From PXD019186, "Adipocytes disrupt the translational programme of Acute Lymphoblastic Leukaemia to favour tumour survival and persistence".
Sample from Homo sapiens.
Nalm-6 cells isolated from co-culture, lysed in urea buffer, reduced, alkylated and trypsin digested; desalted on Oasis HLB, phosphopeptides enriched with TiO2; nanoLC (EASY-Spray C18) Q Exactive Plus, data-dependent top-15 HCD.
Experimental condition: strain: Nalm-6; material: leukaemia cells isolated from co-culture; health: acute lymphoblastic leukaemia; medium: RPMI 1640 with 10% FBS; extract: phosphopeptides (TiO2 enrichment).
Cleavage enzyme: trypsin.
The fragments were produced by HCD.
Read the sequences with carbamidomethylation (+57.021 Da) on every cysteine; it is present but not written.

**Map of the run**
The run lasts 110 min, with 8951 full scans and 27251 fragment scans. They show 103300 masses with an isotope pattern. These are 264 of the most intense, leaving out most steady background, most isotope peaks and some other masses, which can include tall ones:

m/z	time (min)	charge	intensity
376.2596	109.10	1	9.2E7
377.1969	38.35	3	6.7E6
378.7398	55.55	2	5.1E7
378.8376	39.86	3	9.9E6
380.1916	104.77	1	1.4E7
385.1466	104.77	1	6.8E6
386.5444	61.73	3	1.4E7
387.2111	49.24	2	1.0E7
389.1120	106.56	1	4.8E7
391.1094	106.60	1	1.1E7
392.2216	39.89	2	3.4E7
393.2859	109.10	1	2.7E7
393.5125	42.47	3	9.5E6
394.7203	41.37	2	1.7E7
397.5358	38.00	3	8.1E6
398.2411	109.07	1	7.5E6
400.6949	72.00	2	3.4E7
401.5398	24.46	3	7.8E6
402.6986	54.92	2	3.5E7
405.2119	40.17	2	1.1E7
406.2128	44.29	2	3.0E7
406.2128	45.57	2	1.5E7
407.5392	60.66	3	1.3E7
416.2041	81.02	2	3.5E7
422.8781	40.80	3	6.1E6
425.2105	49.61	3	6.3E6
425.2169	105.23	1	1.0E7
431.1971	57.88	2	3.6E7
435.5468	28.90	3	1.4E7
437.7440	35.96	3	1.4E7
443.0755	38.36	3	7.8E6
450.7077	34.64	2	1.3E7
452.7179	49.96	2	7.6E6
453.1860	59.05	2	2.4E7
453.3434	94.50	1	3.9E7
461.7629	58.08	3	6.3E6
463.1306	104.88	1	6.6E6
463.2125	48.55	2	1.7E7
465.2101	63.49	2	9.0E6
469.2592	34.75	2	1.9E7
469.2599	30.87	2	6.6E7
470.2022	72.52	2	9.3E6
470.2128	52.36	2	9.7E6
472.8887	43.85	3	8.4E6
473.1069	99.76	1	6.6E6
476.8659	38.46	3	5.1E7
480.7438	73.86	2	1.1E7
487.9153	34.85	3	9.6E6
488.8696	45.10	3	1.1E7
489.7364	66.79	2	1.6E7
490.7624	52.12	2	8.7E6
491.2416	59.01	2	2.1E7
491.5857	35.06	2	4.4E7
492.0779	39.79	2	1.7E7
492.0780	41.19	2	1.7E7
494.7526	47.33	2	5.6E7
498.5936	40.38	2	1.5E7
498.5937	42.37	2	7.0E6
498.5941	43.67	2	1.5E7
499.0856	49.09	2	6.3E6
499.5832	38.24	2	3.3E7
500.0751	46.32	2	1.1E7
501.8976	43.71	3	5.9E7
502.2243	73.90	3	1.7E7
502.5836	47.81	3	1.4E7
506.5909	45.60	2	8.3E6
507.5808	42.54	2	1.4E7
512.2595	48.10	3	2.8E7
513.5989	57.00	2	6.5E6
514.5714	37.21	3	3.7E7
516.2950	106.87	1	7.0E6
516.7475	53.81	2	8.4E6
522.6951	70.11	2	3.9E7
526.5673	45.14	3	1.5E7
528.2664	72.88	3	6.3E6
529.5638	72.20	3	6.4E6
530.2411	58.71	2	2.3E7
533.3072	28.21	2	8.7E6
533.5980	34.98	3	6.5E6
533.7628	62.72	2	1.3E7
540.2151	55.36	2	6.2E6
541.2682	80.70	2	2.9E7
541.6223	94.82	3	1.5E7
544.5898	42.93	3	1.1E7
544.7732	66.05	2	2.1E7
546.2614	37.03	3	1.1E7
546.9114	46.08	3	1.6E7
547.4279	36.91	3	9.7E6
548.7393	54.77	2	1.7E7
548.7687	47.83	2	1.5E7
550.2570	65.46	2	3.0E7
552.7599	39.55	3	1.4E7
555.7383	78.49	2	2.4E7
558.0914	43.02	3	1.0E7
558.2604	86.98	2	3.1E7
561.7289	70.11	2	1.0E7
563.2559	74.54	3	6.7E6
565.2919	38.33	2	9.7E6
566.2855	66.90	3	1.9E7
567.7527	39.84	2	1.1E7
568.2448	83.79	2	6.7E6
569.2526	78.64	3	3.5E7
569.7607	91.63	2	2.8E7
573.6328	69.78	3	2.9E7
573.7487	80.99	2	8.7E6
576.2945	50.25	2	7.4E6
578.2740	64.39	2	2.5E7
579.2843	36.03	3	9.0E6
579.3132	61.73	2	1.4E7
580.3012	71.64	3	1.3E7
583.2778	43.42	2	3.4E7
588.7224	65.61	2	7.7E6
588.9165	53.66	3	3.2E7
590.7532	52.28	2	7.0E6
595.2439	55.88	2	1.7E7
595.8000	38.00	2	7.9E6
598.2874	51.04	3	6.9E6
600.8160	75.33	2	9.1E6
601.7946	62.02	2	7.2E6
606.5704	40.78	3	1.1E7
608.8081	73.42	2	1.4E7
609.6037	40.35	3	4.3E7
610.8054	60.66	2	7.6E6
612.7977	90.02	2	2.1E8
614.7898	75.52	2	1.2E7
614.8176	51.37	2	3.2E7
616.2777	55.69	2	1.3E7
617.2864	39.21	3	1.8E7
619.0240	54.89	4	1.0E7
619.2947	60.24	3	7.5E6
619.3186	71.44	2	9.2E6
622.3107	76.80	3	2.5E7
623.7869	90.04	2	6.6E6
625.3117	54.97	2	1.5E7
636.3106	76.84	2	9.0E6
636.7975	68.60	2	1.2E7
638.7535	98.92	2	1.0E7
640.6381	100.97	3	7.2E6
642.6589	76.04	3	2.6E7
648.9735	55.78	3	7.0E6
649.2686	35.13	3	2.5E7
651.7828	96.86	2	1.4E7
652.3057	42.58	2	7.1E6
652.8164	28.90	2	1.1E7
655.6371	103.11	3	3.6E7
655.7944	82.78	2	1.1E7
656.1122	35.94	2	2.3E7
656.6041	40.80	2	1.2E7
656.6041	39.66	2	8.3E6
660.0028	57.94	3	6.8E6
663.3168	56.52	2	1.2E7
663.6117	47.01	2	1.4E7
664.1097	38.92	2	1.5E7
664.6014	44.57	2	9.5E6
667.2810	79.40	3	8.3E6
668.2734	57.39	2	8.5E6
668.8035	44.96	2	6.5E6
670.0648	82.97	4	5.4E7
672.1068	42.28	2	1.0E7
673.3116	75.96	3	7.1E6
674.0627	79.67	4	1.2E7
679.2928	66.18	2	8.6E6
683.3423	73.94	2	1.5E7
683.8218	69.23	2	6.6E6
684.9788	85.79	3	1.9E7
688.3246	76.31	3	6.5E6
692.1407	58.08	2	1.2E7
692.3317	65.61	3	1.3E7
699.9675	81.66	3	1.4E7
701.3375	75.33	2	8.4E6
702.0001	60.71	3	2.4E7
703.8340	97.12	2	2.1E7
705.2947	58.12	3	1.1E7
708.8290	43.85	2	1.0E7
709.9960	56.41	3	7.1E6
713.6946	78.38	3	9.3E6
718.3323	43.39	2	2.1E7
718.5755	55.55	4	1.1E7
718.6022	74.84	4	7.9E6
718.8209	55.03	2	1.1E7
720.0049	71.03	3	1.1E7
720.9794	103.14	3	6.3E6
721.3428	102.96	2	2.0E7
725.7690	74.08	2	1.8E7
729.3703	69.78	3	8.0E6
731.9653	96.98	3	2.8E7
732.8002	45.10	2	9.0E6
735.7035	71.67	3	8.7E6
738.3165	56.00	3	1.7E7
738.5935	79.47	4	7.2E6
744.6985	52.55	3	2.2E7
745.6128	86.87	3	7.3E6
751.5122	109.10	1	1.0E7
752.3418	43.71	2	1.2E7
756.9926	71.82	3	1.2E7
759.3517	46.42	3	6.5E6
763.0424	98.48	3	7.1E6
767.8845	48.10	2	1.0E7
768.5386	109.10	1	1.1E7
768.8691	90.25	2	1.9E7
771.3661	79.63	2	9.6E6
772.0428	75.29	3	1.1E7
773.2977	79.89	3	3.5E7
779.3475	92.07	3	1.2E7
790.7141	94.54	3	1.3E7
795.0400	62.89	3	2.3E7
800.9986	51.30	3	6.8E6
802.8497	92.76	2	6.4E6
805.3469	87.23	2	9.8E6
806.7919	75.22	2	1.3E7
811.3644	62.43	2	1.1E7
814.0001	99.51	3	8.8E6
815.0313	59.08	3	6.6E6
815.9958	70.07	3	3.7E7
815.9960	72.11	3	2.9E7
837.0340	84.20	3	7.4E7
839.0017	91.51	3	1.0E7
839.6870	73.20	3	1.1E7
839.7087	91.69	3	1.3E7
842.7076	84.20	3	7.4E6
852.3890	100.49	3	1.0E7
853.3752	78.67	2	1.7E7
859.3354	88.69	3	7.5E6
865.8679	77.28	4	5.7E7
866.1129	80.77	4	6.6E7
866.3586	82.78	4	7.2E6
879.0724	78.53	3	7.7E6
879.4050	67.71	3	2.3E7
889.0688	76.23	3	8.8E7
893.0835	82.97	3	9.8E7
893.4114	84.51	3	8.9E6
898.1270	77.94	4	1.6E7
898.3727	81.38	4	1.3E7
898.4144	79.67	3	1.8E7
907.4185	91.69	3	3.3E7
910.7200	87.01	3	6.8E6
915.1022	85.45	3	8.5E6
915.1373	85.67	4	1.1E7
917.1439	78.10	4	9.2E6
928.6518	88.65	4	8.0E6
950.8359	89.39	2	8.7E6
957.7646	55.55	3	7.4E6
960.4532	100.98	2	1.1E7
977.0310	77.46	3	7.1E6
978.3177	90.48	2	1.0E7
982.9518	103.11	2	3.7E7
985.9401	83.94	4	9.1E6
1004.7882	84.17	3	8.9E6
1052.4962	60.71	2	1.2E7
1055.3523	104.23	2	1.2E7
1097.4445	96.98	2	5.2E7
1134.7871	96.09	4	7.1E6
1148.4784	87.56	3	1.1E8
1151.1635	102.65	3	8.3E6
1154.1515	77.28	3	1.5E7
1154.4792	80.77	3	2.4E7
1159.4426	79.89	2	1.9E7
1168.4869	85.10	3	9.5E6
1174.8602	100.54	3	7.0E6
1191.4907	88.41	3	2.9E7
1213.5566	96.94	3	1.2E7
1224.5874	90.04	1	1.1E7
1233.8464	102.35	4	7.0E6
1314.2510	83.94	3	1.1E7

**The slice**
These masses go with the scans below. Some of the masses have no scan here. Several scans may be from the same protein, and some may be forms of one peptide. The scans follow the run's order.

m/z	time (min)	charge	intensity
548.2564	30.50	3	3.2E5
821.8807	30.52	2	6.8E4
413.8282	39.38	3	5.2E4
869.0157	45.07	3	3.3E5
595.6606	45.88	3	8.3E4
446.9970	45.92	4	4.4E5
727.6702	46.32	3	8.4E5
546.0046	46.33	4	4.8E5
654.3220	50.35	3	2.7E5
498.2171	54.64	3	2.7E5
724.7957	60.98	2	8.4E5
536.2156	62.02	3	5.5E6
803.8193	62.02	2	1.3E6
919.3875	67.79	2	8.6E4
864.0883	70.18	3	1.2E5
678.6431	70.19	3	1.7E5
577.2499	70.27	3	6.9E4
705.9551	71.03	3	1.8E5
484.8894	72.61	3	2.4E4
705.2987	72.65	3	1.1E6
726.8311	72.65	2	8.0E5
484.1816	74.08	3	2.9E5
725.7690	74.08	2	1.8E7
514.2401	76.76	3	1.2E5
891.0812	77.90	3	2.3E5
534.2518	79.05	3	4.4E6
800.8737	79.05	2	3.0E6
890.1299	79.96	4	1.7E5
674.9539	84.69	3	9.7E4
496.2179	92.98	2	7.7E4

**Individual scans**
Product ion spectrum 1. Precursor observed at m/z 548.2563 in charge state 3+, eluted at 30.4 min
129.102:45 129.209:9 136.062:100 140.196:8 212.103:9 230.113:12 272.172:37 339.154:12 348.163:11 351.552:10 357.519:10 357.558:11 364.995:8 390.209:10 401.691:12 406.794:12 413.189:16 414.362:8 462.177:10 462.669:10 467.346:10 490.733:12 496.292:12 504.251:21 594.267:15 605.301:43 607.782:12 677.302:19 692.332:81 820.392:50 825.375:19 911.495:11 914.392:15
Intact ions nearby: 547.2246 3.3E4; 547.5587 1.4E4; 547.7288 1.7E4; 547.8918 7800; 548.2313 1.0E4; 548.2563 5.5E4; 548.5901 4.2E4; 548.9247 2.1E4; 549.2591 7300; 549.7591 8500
Putative peptide: KGS(+79.97)QITQQSTNQSR [99%]
Ion assignments:
m/z 212.103: int TQ-H2O
m/z 230.113: int TQ
m/z 339.154: b6-H2O^2+
m/z 348.163: b6^2+
m/z 390.209: y3
m/z 401.691: y7-H2O^2+
m/z 496.292: b5-H3PO4
m/z 504.251: y4
m/z 594.267: b5
m/z 605.301: y5
m/z 677.302: b6-H2O
m/z 692.332: y6
m/z 820.392: y7

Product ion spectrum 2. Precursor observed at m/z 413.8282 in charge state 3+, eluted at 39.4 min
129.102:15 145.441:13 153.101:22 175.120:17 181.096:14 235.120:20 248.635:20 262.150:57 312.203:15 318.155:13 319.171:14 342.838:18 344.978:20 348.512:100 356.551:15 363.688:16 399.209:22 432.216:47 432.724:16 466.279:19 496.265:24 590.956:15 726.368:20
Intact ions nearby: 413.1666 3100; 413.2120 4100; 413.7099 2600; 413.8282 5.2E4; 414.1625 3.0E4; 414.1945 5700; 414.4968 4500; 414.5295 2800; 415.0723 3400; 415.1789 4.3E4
Putative peptide: T(+79.97)PHT(+79.97)FPHSR [99%]
Ion assignments:
m/z 175.120: y1
m/z 181.096: b2-H3PO4
m/z 235.120: int PH
m/z 248.635: y4^2+
m/z 262.150: y2
m/z 318.155: b3-H3PO4
m/z 363.688: y6-H3PO4^2+
m/z 399.209: y3
m/z 432.216: y7-H3PO4^2+
m/z 496.265: y4
m/z 726.368: y6-H3PO4

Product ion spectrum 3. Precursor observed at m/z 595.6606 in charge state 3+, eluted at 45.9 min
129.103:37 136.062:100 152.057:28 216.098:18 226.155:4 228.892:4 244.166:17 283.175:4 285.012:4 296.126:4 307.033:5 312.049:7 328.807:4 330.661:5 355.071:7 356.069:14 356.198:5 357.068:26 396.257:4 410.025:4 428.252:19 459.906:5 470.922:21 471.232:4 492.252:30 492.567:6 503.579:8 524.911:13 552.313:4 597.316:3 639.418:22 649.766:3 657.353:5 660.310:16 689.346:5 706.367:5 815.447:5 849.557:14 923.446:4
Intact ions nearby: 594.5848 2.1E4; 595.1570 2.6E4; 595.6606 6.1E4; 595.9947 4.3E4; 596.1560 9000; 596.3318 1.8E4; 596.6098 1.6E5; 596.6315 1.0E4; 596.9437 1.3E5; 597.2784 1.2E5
Putative peptide: TNKS(+79.97)PEAKPLPGKLPK [85%]
Ion assignments:
m/z 129.103: y1-H2O
m/z 216.098: b2
m/z 226.155: y2-H2O
m/z 244.166: y2
m/z 639.418: y6
m/z 849.557: y8

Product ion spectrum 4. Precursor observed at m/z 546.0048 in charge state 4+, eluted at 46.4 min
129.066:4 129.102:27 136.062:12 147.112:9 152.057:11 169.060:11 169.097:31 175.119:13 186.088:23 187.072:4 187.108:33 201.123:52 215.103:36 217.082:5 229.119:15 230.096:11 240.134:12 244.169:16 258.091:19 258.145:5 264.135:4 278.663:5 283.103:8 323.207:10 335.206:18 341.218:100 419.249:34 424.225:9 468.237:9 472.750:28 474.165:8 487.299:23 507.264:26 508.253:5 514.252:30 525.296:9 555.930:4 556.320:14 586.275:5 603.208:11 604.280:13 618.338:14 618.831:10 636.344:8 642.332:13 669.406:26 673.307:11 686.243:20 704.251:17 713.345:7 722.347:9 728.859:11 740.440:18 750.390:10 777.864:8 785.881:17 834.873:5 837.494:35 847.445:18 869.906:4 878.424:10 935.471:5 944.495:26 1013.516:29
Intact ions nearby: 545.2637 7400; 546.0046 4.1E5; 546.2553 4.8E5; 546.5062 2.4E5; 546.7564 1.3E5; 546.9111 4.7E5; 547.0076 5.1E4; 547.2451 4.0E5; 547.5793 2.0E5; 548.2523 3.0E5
Putative peptide: VDLGQNGEEKS(+79.97)PPNASHPPK [99%]
Ion assignments:
m/z 129.102: y1-H2O
m/z 147.112: y1
m/z 187.108: a2
m/z 215.103: b2
m/z 244.169: y2
m/z 323.207: y3-H2O
m/z 341.218: y3
m/z 424.225: y8^2+
m/z 472.750: y9^2+
m/z 507.264: y10-H3PO4^2+
m/z 604.280: int PPNASH
m/z 618.338: y6-H2O
m/z 636.344: y6
m/z 728.859: y14-H3PO4^2+
m/z 750.390: y7
m/z 785.881: y15-H3PO4^2+
m/z 834.873: y15^2+
m/z 847.445: y8
m/z 878.424: y17-H3PO4^2+
m/z 944.495: y9
m/z 1013.516: y10-H3PO4

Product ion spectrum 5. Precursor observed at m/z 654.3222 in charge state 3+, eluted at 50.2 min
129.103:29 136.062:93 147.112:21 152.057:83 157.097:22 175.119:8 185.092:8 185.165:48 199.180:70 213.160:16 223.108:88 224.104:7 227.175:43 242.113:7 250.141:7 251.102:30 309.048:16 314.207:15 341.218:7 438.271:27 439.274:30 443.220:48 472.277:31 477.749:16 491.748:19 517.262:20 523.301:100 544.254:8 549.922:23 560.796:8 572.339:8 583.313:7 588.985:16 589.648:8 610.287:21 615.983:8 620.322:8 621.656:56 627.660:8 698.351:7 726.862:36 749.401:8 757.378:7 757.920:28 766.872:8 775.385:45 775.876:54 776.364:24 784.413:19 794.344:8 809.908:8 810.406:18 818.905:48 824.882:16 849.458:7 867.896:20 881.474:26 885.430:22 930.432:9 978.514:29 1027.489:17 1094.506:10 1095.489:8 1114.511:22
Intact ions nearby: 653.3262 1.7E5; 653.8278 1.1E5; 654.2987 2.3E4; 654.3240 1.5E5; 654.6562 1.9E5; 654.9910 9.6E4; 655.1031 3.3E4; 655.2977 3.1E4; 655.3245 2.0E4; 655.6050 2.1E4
Putative peptide: IISPGSSTPSSTRS(+79.97)PPPGR [35%] or IISPGSSTPS(+79.97)STRSPPPGR [15%] or IISPGSS(+79.97)TPSSTRSPPPGR [10%] or IISPGS(+79.97)STPSSTRSPPPGR [10%]
Same sequence; the site is what is uncertain.
Ion assignments for the first candidate:
m/z 175.119: y1
m/z 199.180: a2
m/z 224.104: int SPG-H2O
m/z 227.175: b2
m/z 242.113: int SPG
m/z 314.207: b3
m/z 523.301: y5
m/z 549.922: y16^3+
m/z 560.796: y11-H3PO4^2+
m/z 621.656: precursor-H3PO4^3+
m/z 698.351: y14-H3PO4^2+
m/z 726.862: y15-H3PO4^2+
m/z 775.385: y16-H3PO4^2+
m/z 818.905: y17-H3PO4^2+
m/z 867.896: y17^2+

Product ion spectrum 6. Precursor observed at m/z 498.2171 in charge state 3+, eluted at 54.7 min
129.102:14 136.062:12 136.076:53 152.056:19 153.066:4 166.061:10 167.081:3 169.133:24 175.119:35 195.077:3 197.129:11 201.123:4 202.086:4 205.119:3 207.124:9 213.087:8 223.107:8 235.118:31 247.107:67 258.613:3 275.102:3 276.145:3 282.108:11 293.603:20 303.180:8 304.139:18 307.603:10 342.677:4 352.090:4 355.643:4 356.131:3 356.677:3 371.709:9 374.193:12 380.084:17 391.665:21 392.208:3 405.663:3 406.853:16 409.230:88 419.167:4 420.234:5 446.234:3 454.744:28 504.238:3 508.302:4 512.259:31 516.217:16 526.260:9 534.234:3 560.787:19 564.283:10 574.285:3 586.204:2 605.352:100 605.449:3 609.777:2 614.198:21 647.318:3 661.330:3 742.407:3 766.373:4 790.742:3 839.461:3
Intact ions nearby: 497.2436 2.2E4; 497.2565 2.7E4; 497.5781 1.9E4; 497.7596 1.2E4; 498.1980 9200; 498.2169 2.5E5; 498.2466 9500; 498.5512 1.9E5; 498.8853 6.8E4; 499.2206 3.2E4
Putative peptide: (-17.03)-QYPDS(+79.97)PHPVPHR [99%]
Ion assignments:
m/z 136.076: imm Y
m/z 169.133: int PV-CO
m/z 175.119: y1
m/z 197.129: int PV
m/z 205.119: y3^2+
m/z 207.124: int PH-CO
m/z 213.087: int PD
m/z 235.118: int PH
m/z 247.107: a2
m/z 275.102: b2
m/z 303.180: y5^2+
m/z 371.709: y6^2+
m/z 380.084: int PDS(+79.97)
m/z 392.208: y3-NH3
m/z 406.853: y10^3+
m/z 409.230: y3
m/z 420.234: y7^2+
m/z 454.744: y8-H3PO4^2+
m/z 508.302: y4
m/z 512.259: y9-H3PO4^2+
m/z 560.787: y10-H3PO4^2+
m/z 605.352: y5
m/z 609.777: y10^2+
m/z 614.198: int PDS(+79.97)PH
m/z 742.407: y6
m/z 839.461: y7

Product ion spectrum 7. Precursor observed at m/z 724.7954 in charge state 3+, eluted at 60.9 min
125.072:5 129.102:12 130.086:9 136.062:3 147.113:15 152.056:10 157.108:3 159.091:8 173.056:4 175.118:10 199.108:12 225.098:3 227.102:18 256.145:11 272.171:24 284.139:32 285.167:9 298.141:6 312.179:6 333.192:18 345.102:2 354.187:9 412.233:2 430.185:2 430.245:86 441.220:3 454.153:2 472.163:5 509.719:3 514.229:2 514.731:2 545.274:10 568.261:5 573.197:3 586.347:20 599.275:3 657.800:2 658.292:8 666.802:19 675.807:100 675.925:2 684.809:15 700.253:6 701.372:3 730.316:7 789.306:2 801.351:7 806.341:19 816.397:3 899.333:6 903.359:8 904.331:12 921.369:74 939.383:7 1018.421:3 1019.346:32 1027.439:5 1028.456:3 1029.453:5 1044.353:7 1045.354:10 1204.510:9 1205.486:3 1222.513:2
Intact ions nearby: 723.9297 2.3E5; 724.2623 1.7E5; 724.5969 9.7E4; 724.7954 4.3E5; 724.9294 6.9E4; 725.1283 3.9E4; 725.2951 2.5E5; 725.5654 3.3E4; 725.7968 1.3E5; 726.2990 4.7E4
Putative peptide: none found

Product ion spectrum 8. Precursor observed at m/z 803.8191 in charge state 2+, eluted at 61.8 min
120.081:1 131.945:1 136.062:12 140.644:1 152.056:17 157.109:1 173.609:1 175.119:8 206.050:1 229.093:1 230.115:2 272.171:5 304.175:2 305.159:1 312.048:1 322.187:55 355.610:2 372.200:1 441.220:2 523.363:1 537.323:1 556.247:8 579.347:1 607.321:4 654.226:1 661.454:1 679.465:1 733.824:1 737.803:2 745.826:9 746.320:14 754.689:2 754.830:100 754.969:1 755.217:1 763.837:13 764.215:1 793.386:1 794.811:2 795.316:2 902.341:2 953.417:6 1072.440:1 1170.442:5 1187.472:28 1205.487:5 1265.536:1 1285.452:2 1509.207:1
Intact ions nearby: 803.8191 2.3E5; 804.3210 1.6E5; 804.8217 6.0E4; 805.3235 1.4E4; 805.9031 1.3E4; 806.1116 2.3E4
Putative peptide: RSQS(+79.97)DCGELGDFR [98%]
Ion assignments:
m/z 120.081: imm F
m/z 157.109: y1-H2O
m/z 175.119: y1
m/z 304.175: y2-H2O
m/z 305.159: y2-NH3
m/z 322.187: y2
m/z 372.200: b3
m/z 441.220: b4-H3PO4
m/z 556.247: b5-H3PO4
m/z 607.321: y5
m/z 654.226: b5
m/z 754.830: precursor-H3PO4^2+
m/z 793.386: y7
m/z 794.811: precursor-H2O^2+
m/z 795.316: precursor-H2O^2+ M+1
m/z 902.341: b8-H3PO4
m/z 953.417: y8
m/z 1072.440: b10-H3PO4
m/z 1187.472: b11-H3PO4
m/z 1265.536: y11-H3PO4
m/z 1285.452: b11

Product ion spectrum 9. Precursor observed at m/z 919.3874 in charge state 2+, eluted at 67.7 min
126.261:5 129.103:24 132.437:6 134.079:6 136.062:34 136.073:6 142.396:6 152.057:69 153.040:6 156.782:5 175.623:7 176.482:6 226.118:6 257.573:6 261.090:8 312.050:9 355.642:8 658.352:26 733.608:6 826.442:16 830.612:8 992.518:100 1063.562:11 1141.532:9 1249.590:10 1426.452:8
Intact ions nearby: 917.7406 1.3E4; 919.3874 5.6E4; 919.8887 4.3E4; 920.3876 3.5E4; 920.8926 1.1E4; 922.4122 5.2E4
Putative peptide: METEADAPS(+79.97)PAPSLGER [90%]
Ion assignments:
m/z 261.090: b2
m/z 658.352: y6
m/z 826.442: y8
m/z 992.518: y10-H3PO4
m/z 1063.562: y11-H3PO4

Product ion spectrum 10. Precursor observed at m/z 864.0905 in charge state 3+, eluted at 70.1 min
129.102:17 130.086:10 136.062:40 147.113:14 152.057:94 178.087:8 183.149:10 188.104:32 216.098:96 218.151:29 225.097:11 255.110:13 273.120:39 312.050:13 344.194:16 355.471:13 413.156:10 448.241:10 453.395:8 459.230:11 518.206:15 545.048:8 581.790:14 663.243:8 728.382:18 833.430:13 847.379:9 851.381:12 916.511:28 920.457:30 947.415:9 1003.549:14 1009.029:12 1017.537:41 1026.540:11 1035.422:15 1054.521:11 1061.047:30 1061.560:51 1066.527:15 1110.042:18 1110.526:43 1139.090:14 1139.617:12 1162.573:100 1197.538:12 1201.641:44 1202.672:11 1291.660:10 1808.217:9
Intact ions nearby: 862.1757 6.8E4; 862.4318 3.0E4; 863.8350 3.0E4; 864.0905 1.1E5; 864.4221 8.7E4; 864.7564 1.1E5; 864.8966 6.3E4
Putative peptide: NTGVSPASRPSPGT(+79.97)PTSPSNLTSGLK [50%] or NTGVSPASRPS(+79.97)PGTPTSPSNLTSGLK [35%]
Same sequence; the site is what is uncertain.
Ion assignments for the first candidate:
m/z 129.102: y1-H2O
m/z 130.086: y1-NH3
m/z 147.113: y1
m/z 188.104: a2
m/z 216.098: b2
m/z 255.110: b3-H2O
m/z 273.120: b3
m/z 916.511: y9
m/z 1003.549: y10
m/z 1017.537: y21-H3PO4^2+
m/z 1026.540: a11
m/z 1054.521: b11
m/z 1061.047: y22-H3PO4^2+
m/z 1066.527: y21^2+
m/z 1110.042: y22^2+
m/z 1139.090: y24-H3PO4^2+
m/z 1201.641: y12

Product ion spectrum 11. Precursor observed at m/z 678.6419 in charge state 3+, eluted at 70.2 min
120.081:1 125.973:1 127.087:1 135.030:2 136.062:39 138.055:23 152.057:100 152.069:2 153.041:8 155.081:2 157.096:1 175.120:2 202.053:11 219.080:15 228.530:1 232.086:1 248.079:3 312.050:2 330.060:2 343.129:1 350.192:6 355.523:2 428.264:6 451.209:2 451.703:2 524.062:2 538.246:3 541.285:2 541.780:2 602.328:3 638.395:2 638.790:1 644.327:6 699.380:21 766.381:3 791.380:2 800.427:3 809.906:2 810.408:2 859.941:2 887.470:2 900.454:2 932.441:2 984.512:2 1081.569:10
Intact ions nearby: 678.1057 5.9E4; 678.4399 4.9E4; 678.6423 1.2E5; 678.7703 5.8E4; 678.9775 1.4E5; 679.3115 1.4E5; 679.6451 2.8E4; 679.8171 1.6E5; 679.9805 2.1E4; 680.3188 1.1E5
Putative peptide: AM(+15.99)VSPFHS(+79.97)PPSTPSSPGVR [98%]
Ion assignments:
m/z 120.081: imm F
m/z 155.081: b2-CH4SO
m/z 175.120: y1
m/z 219.080: b2
m/z 350.192: y7^2+
m/z 428.264: y4
m/z 541.285: y11^2+
m/z 602.328: y6
m/z 644.327: y13-H3PO4^2+
m/z 699.380: y7
m/z 766.381: y15-H3PO4^2+
m/z 800.427: y8
m/z 809.906: y16-H3PO4^2+
m/z 810.408: y16-H3PO4^2+ M+1
m/z 887.470: y9
m/z 984.512: y10
m/z 1081.569: y11

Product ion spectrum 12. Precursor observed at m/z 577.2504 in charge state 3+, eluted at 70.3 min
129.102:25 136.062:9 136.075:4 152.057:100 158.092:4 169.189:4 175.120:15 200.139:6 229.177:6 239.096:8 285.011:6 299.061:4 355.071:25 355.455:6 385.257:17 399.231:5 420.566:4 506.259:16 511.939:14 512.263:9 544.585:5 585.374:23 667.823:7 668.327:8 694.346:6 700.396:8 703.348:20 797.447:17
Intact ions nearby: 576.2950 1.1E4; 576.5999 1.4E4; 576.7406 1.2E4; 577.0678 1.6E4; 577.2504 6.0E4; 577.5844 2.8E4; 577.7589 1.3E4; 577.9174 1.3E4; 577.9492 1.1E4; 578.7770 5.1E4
Putative peptide: KAS(+79.97)FDHS(+79.97)PDSLPLR [99%]
Ion assignments:
m/z 158.092: y1-NH3
m/z 175.120: y1
m/z 200.139: b2
m/z 385.257: y3
m/z 399.231: y7^2+
m/z 544.585: precursor-H3PO4^3+
m/z 585.374: y5
m/z 668.327: b6-H3PO4
m/z 700.396: y6
m/z 797.447: y7

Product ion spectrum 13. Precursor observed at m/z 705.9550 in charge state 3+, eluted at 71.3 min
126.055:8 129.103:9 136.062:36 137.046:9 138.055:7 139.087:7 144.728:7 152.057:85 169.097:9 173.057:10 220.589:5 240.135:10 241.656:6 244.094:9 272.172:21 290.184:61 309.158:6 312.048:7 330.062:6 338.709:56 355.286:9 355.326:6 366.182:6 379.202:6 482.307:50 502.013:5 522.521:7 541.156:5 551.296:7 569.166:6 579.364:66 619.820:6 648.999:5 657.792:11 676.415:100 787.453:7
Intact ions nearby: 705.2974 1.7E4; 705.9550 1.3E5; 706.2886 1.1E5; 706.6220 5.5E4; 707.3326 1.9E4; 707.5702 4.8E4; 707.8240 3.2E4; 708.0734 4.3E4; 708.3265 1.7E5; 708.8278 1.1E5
Putative peptide: GDQPAASGDS(+79.97)DDDEPPPLPR [45%] or GDQPAAS(+79.97)GDSDDDEPPPLPR [45%]
Same sequence; the site is what is uncertain.
Ion assignments for the first candidate:
m/z 169.097: int PA
m/z 173.057: b2
m/z 240.135: int PAA
m/z 241.656: y4^2+
m/z 244.094: int DQ
m/z 272.172: y2
m/z 290.184: y5^2+
m/z 338.709: y6^2+
m/z 482.307: y4
m/z 579.364: y5
m/z 676.415: y6
m/z 787.453: y7-H2O

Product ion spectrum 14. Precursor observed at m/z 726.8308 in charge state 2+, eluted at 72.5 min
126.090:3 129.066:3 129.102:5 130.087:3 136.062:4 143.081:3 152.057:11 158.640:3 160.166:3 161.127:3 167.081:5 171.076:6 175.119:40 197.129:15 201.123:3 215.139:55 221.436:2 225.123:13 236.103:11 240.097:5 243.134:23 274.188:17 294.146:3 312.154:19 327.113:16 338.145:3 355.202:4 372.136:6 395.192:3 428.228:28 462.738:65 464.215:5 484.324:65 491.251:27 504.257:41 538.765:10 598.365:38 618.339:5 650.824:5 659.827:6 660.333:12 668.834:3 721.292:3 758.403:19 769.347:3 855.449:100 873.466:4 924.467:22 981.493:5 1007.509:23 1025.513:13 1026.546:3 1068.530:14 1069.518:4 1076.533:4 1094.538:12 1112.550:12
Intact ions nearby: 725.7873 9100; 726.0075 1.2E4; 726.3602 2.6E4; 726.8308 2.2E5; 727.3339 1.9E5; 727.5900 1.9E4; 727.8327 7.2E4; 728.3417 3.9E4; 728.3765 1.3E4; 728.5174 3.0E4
Putative peptide: ELSTS(+79.97)PCNPIVR [98%]
Ion assignments:
m/z 175.119: y1
m/z 201.123: int LS
m/z 215.139: a2
m/z 225.123: b2-H2O
m/z 243.134: b2
m/z 274.188: y2
m/z 312.154: b3-H2O
m/z 372.136: int PCN
m/z 428.228: y7^2+
m/z 462.738: y8-H3PO4^2+
m/z 484.324: y4
m/z 598.365: y5
m/z 758.403: y6
m/z 855.449: y7
m/z 924.467: y8-H3PO4
m/z 1025.513: y9-H3PO4
m/z 1112.550: y10-H3PO4

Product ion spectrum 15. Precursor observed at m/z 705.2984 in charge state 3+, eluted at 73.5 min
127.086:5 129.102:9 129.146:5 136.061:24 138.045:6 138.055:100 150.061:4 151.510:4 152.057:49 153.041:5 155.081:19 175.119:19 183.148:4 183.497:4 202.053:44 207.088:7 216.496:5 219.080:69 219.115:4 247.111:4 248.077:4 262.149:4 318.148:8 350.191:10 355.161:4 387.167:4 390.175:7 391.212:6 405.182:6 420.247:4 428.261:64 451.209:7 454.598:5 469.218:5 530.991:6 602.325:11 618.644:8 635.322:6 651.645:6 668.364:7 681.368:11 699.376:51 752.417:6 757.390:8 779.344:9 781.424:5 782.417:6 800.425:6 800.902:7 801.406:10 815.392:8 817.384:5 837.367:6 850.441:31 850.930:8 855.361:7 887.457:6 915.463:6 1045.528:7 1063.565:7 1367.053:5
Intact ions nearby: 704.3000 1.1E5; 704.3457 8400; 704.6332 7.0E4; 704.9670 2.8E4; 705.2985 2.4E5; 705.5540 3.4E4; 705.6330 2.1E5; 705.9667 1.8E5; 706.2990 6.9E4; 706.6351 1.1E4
Compared with scan 11, this peptide measures about 79.97 Da heavier. Recurring here: that scan's b2, y1, y4, y6, y7, y7^2+, y8 and y9.
Putative peptide: AM(+15.99)VS(+79.97)PFHS(+79.97)PPSTPSSPGVR [65%] or AM(+15.99)VSPFHS(+79.97)PPS(+79.97)TPSSPGVR [20%] or AM(+15.99)VSPFHS(+79.97)PPST(+79.97)PSSPGVR [10%]
Same sequence; the site is what is uncertain.
Ion assignments for the first candidate:
m/z 155.081: b2-CH4SO
m/z 175.119: y1
m/z 219.080: b2
m/z 318.148: b3
m/z 350.191: y7^2+
m/z 387.167: b4-H3PO4
m/z 428.261: y4
m/z 602.325: y6
m/z 681.368: y7-H2O
m/z 699.376: y7
m/z 782.417: y8-H2O
m/z 800.425: y8
m/z 887.457: y9

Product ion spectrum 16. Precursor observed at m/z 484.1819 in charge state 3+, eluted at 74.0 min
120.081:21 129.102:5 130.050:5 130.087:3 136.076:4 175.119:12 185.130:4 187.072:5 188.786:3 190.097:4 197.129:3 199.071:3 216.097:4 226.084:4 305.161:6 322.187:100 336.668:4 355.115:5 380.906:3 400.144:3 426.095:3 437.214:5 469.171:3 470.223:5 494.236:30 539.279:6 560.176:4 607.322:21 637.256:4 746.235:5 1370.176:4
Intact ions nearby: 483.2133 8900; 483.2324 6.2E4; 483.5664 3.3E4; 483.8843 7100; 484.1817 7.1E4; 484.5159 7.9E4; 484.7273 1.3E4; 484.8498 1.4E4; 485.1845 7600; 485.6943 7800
Compared with scan 8, the neutral mass is about 156.10 Da lighter. Shared peaks include scan 8's y1, y2 and y5. Moved by the same mass: scan 8's b3 to 216.097 (b2 here).
Putative peptide: SQS(+79.97)DCGELGDFR [98%]
Ion assignments:
m/z 120.081: imm F
m/z 175.119: y1
m/z 187.072: int GE
m/z 199.071: b2-NH3
m/z 216.097: b2
m/z 305.161: y2-NH3
m/z 322.187: y2
m/z 400.144: b4-H3PO4
m/z 437.214: y3
m/z 494.236: y4
m/z 560.176: b5-H3PO4
m/z 607.322: y5
m/z 746.235: b7-H3PO4

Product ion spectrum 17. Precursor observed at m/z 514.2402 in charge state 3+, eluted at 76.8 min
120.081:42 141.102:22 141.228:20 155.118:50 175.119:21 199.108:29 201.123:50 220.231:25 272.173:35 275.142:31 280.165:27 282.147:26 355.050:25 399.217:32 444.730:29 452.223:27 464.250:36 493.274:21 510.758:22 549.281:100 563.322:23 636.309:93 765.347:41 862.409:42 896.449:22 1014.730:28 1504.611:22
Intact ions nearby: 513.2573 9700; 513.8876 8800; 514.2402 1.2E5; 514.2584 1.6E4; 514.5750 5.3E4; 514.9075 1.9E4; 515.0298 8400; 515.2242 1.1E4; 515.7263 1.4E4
Putative peptide: SLPTT(+79.97)VPESPNYR [55%] or SLPT(+79.97)TVPESPNYR [35%] or S(+79.97)LPTTVPESPNYR [5%]
Same sequence; the site is what is uncertain.
Ion assignments for the first candidate:
m/z 175.119: y1
m/z 199.108: int PT
m/z 201.123: b2
m/z 275.142: y4^2+
m/z 280.165: b3-H2O
m/z 399.217: b4
m/z 452.223: y3
m/z 549.281: y4
m/z 636.309: y5
m/z 765.347: y6
m/z 862.409: y7

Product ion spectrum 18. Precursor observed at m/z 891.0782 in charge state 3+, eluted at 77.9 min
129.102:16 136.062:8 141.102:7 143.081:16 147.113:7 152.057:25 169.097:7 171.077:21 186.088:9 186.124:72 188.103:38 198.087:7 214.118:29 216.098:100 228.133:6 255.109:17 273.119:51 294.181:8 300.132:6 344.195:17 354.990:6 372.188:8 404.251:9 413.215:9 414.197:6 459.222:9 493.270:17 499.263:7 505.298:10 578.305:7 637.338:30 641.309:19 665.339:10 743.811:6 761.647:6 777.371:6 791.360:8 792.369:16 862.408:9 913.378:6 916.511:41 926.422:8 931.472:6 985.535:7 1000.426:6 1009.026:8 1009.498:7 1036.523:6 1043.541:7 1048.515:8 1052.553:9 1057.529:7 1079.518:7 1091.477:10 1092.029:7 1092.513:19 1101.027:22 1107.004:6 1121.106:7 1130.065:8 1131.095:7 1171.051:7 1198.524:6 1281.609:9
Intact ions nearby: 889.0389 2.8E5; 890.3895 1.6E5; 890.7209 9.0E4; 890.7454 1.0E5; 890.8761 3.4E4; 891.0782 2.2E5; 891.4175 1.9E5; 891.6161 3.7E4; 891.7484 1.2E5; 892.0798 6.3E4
Putative peptide: NTGVSPASRPS(+79.97)PGTPTS(+79.97)PSNLTSGLK selected as M+1 [60%] or NTGVSPASRPSPGT(+79.97)PTS(+79.97)PSNLTSGLK selected as M+1 [20%] or NTGVSPAS(+79.97)RPSPGTPTS(+79.97)PSNLTSGLK selected as M+1 [10%]
Same sequence; the site is what is uncertain.
Ion assignments for the first candidate:
m/z 129.102: y1-H2O
m/z 141.102: int PA-CO
m/z 147.113: y1
m/z 169.097: int PA
m/z 188.103: a2
m/z 198.087: b2-H2O
m/z 216.098: b2
m/z 228.133: int NL
m/z 255.109: b3-H2O
m/z 273.119: b3
m/z 344.195: a4
m/z 372.188: b4
m/z 404.251: y4
m/z 459.222: b5
m/z 493.270: y10-H3PO4^2+
m/z 505.298: y5
m/z 641.309: y12^2+
m/z 916.511: y9
m/z 985.535: y10-H3PO4
m/z 1036.523: b11-H3PO4
m/z 1101.027: y22-H3PO4^2+
m/z 1281.609: y12

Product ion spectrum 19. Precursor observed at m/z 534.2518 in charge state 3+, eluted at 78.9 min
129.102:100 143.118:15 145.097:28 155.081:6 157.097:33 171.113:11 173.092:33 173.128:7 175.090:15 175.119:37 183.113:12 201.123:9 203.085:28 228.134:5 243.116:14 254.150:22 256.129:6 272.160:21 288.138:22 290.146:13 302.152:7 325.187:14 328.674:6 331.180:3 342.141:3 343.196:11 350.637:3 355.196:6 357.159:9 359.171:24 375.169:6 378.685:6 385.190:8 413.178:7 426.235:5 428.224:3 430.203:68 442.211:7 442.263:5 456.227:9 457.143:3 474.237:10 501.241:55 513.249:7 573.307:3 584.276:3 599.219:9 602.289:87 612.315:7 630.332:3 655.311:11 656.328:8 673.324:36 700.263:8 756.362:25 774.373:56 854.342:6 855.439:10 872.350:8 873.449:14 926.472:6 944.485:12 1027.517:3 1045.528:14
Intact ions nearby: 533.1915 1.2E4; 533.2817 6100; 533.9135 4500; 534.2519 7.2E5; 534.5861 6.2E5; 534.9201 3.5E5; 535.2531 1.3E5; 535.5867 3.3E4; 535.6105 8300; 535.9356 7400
Putative peptide: GVMAVTAVTATAAS(+79.97)DR [99%]
Ion assignments:
m/z 129.102: a2
m/z 143.118: int AV-CO
m/z 145.097: int TA-CO
m/z 155.081: int TA-H2O
m/z 157.097: b2
m/z 171.113: int AV
m/z 173.092: int TA
m/z 173.128: int VT-CO
m/z 175.090: int MA-CO
m/z 175.119: y1
m/z 183.113: int VT-H2O
m/z 201.123: int VT
m/z 203.085: int MA
m/z 254.150: int AVT-H2O
m/z 272.160: int AVT
m/z 288.138: b3
m/z 290.146: y2
m/z 302.152: int VMA
m/z 331.180: a4
m/z 343.196: int AVTA
m/z 350.637: y6^2+
m/z 359.171: b4
m/z 430.203: y4-H3PO4
m/z 457.143: y3
m/z 501.241: y5-H3PO4
m/z 599.219: y5
m/z 602.289: y6-H3PO4
m/z 612.315: b7-H2O
m/z 630.332: b7
m/z 673.324: y7-H3PO4
m/z 700.263: y6
m/z 774.373: y8-H3PO4
m/z 854.342: y8-H2O
m/z 872.350: y8
m/z 873.449: y9-H3PO4
m/z 944.485: y10-H3PO4
m/z 1045.528: y11-H3PO4

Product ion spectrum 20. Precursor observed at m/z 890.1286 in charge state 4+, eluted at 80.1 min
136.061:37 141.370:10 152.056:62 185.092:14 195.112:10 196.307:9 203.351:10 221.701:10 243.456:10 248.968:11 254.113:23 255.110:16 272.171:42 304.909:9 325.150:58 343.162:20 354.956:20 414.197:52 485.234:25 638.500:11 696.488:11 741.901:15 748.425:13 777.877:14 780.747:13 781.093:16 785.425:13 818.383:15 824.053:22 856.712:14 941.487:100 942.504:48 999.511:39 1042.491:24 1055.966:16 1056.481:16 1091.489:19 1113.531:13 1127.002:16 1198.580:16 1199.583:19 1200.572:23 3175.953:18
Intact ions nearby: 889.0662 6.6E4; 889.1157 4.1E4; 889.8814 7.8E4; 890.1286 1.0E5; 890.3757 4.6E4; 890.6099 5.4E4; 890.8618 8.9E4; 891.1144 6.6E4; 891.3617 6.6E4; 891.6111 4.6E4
Putative peptide: DS(+79.97)SGQEDETQSSNDDPSQSVASQDAQEIIRPR selected as M+1 [30%] or DSS(+79.97)GQEDETQSSNDDPSQSVASQDAQEIIRPR selected as M+1 [20%] or DSSGQEDET(+79.97)QSSNDDPSQSVASQDAQEIIRPR selected as M+1 [5%]
Same sequence; the site is what is uncertain.
Ion assignments for the first candidate:
m/z 272.171: y2
m/z 741.901: y13^2+
m/z 785.425: y14^2+
m/z 941.487: y17^2+
m/z 1113.531: y20^2+
m/z 1200.572: y22^2+

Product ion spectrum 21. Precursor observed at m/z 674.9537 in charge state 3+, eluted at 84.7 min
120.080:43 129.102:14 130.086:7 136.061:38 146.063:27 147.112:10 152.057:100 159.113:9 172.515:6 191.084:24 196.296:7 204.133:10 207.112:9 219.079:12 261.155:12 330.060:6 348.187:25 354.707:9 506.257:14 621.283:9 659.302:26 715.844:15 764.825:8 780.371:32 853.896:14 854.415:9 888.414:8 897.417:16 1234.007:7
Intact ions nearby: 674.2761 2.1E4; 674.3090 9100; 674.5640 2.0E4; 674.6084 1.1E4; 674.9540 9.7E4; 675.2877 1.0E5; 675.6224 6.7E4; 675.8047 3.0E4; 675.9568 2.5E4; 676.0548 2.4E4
Putative peptide: MSFEILRGS(+79.97)DGEDSASGGK [99%]
Ion assignments:
m/z 120.080: imm F
m/z 129.102: y1-H2O
m/z 130.086: y1-NH3
m/z 147.112: y1
m/z 191.084: a2
m/z 204.133: y2
m/z 219.079: b2
m/z 261.155: y3
m/z 348.187: y4
m/z 506.257: y6
m/z 621.283: y7
m/z 659.302: y14-H3PO4^2+
m/z 715.844: y15-H3PO4^2+
m/z 780.371: y16-H3PO4^2+
m/z 853.896: y17-H3PO4^2+
m/z 897.417: y18-H3PO4^2+

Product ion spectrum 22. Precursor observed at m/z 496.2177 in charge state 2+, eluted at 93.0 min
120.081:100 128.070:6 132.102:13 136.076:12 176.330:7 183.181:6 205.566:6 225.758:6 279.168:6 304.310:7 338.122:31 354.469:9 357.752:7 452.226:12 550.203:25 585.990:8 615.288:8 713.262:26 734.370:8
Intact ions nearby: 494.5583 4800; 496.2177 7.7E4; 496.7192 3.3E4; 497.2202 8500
Putative peptide: RT(+79.97)PDYFL [99%]
Ion assignments:
m/z 120.081: imm F
m/z 132.102: y1
m/z 136.076: imm Y
m/z 279.168: y2
m/z 338.122: b2
m/z 452.226: b4-H3PO4
m/z 550.203: b4
m/z 615.288: b5-H3PO4
m/z 713.262: b5

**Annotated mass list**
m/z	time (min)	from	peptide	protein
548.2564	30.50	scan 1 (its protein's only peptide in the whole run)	KGS(+79.97)QITQQSTNQSR	CDK9 (rests on one peptide)
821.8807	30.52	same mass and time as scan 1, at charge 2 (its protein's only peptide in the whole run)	KGS(+79.97)QITQQSTNQSR	CDK9 (rests on one peptide)
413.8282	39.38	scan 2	T(+79.97)PHT(+79.97)FPHSR	PCM1
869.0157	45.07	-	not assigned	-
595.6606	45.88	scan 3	TNKS(+79.97)PEAKPLPGKLPK	NOP2
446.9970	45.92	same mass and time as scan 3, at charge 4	TNKS(+79.97)PEAKPLPGKLPK	NOP2
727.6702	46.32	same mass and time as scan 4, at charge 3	VDLGQNGEEKS(+79.97)PPNASHPPK	RCSD1
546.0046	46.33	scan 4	VDLGQNGEEKS(+79.97)PPNASHPPK	RCSD1
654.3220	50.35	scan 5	IISPGSSTPSSTRS(+79.97)PPPGR (only a guess)	RPRD2, if the peptide is right
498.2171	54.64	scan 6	(-17.03)-QYPDS(+79.97)PHPVPHR	RPRD2
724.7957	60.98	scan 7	not assigned	-
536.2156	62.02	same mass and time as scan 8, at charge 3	RSQS(+79.97)DCGELGDFR	RCSD1
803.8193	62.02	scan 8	RSQS(+79.97)DCGELGDFR	RCSD1
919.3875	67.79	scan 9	METEADAPS(+79.97)PAPSLGER	CHD3
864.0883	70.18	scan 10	NTGVSPASRPSPGT(+79.97)PTSPSNLTSGLK (site uncertain)	RPRD2
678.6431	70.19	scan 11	AM(+15.99)VSPFHS(+79.97)PPSTPSSPGVR	RCSD1
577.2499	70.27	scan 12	KAS(+79.97)FDHS(+79.97)PDSLPLR	KDM1B
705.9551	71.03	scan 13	GDQPAASGDS(+79.97)DDDEPPPLPR (site uncertain)	PGRMC1
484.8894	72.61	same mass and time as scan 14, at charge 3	ELSTS(+79.97)PCNPIVR	ZNF106
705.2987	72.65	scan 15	AM(+15.99)VS(+79.97)PFHS(+79.97)PPSTPSSPGVR (site uncertain)	RCSD1
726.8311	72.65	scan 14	ELSTS(+79.97)PCNPIVR	ZNF106
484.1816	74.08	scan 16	SQS(+79.97)DCGELGDFR	RCSD1
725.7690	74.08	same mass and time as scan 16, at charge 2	SQS(+79.97)DCGELGDFR	RCSD1
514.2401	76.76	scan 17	SLPTT(+79.97)VPESPNYR (site uncertain)	LARP1
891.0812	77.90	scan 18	NTGVSPASRPS(+79.97)PGTPTS(+79.97)PSNLTSGLK selected as M+1 (site uncertain)	RPRD2
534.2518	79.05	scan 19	GVMAVTAVTATAAS(+79.97)DR	HDGFL2
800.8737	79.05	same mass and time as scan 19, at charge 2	GVMAVTAVTATAAS(+79.97)DR	HDGFL2
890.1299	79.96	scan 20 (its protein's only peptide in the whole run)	DS(+79.97)SGQEDETQSSNDDPSQSVASQDAQEIIRPR selected as M+1 (only a guess)	MIER1, if the peptide is right (rests on one peptide)
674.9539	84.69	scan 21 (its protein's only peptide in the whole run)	MSFEILRGS(+79.97)DGEDSASGGK	ESPL1 (rests on one peptide)
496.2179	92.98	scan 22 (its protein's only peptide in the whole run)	RT(+79.97)PDYFL	PPP2CA (or a close relative) (rests on one peptide)

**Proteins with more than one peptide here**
- Scans 4, 8, 11, 15 and 16: 4 peptides of CapZ-interacting protein (RCSD1, Q6JBY9). These scans cover residues 58-77, 113-131 and 176-188 of its 416 residues.
- Scans 6, 10 and 18: 2 peptides of Regulation of nuclear pre-mRNA domain-containing protein 2 (RPRD2, Q5VT52). These scans cover residues 469-494 and 961-972 of its 1461 residues. Scan 5 may belong here too.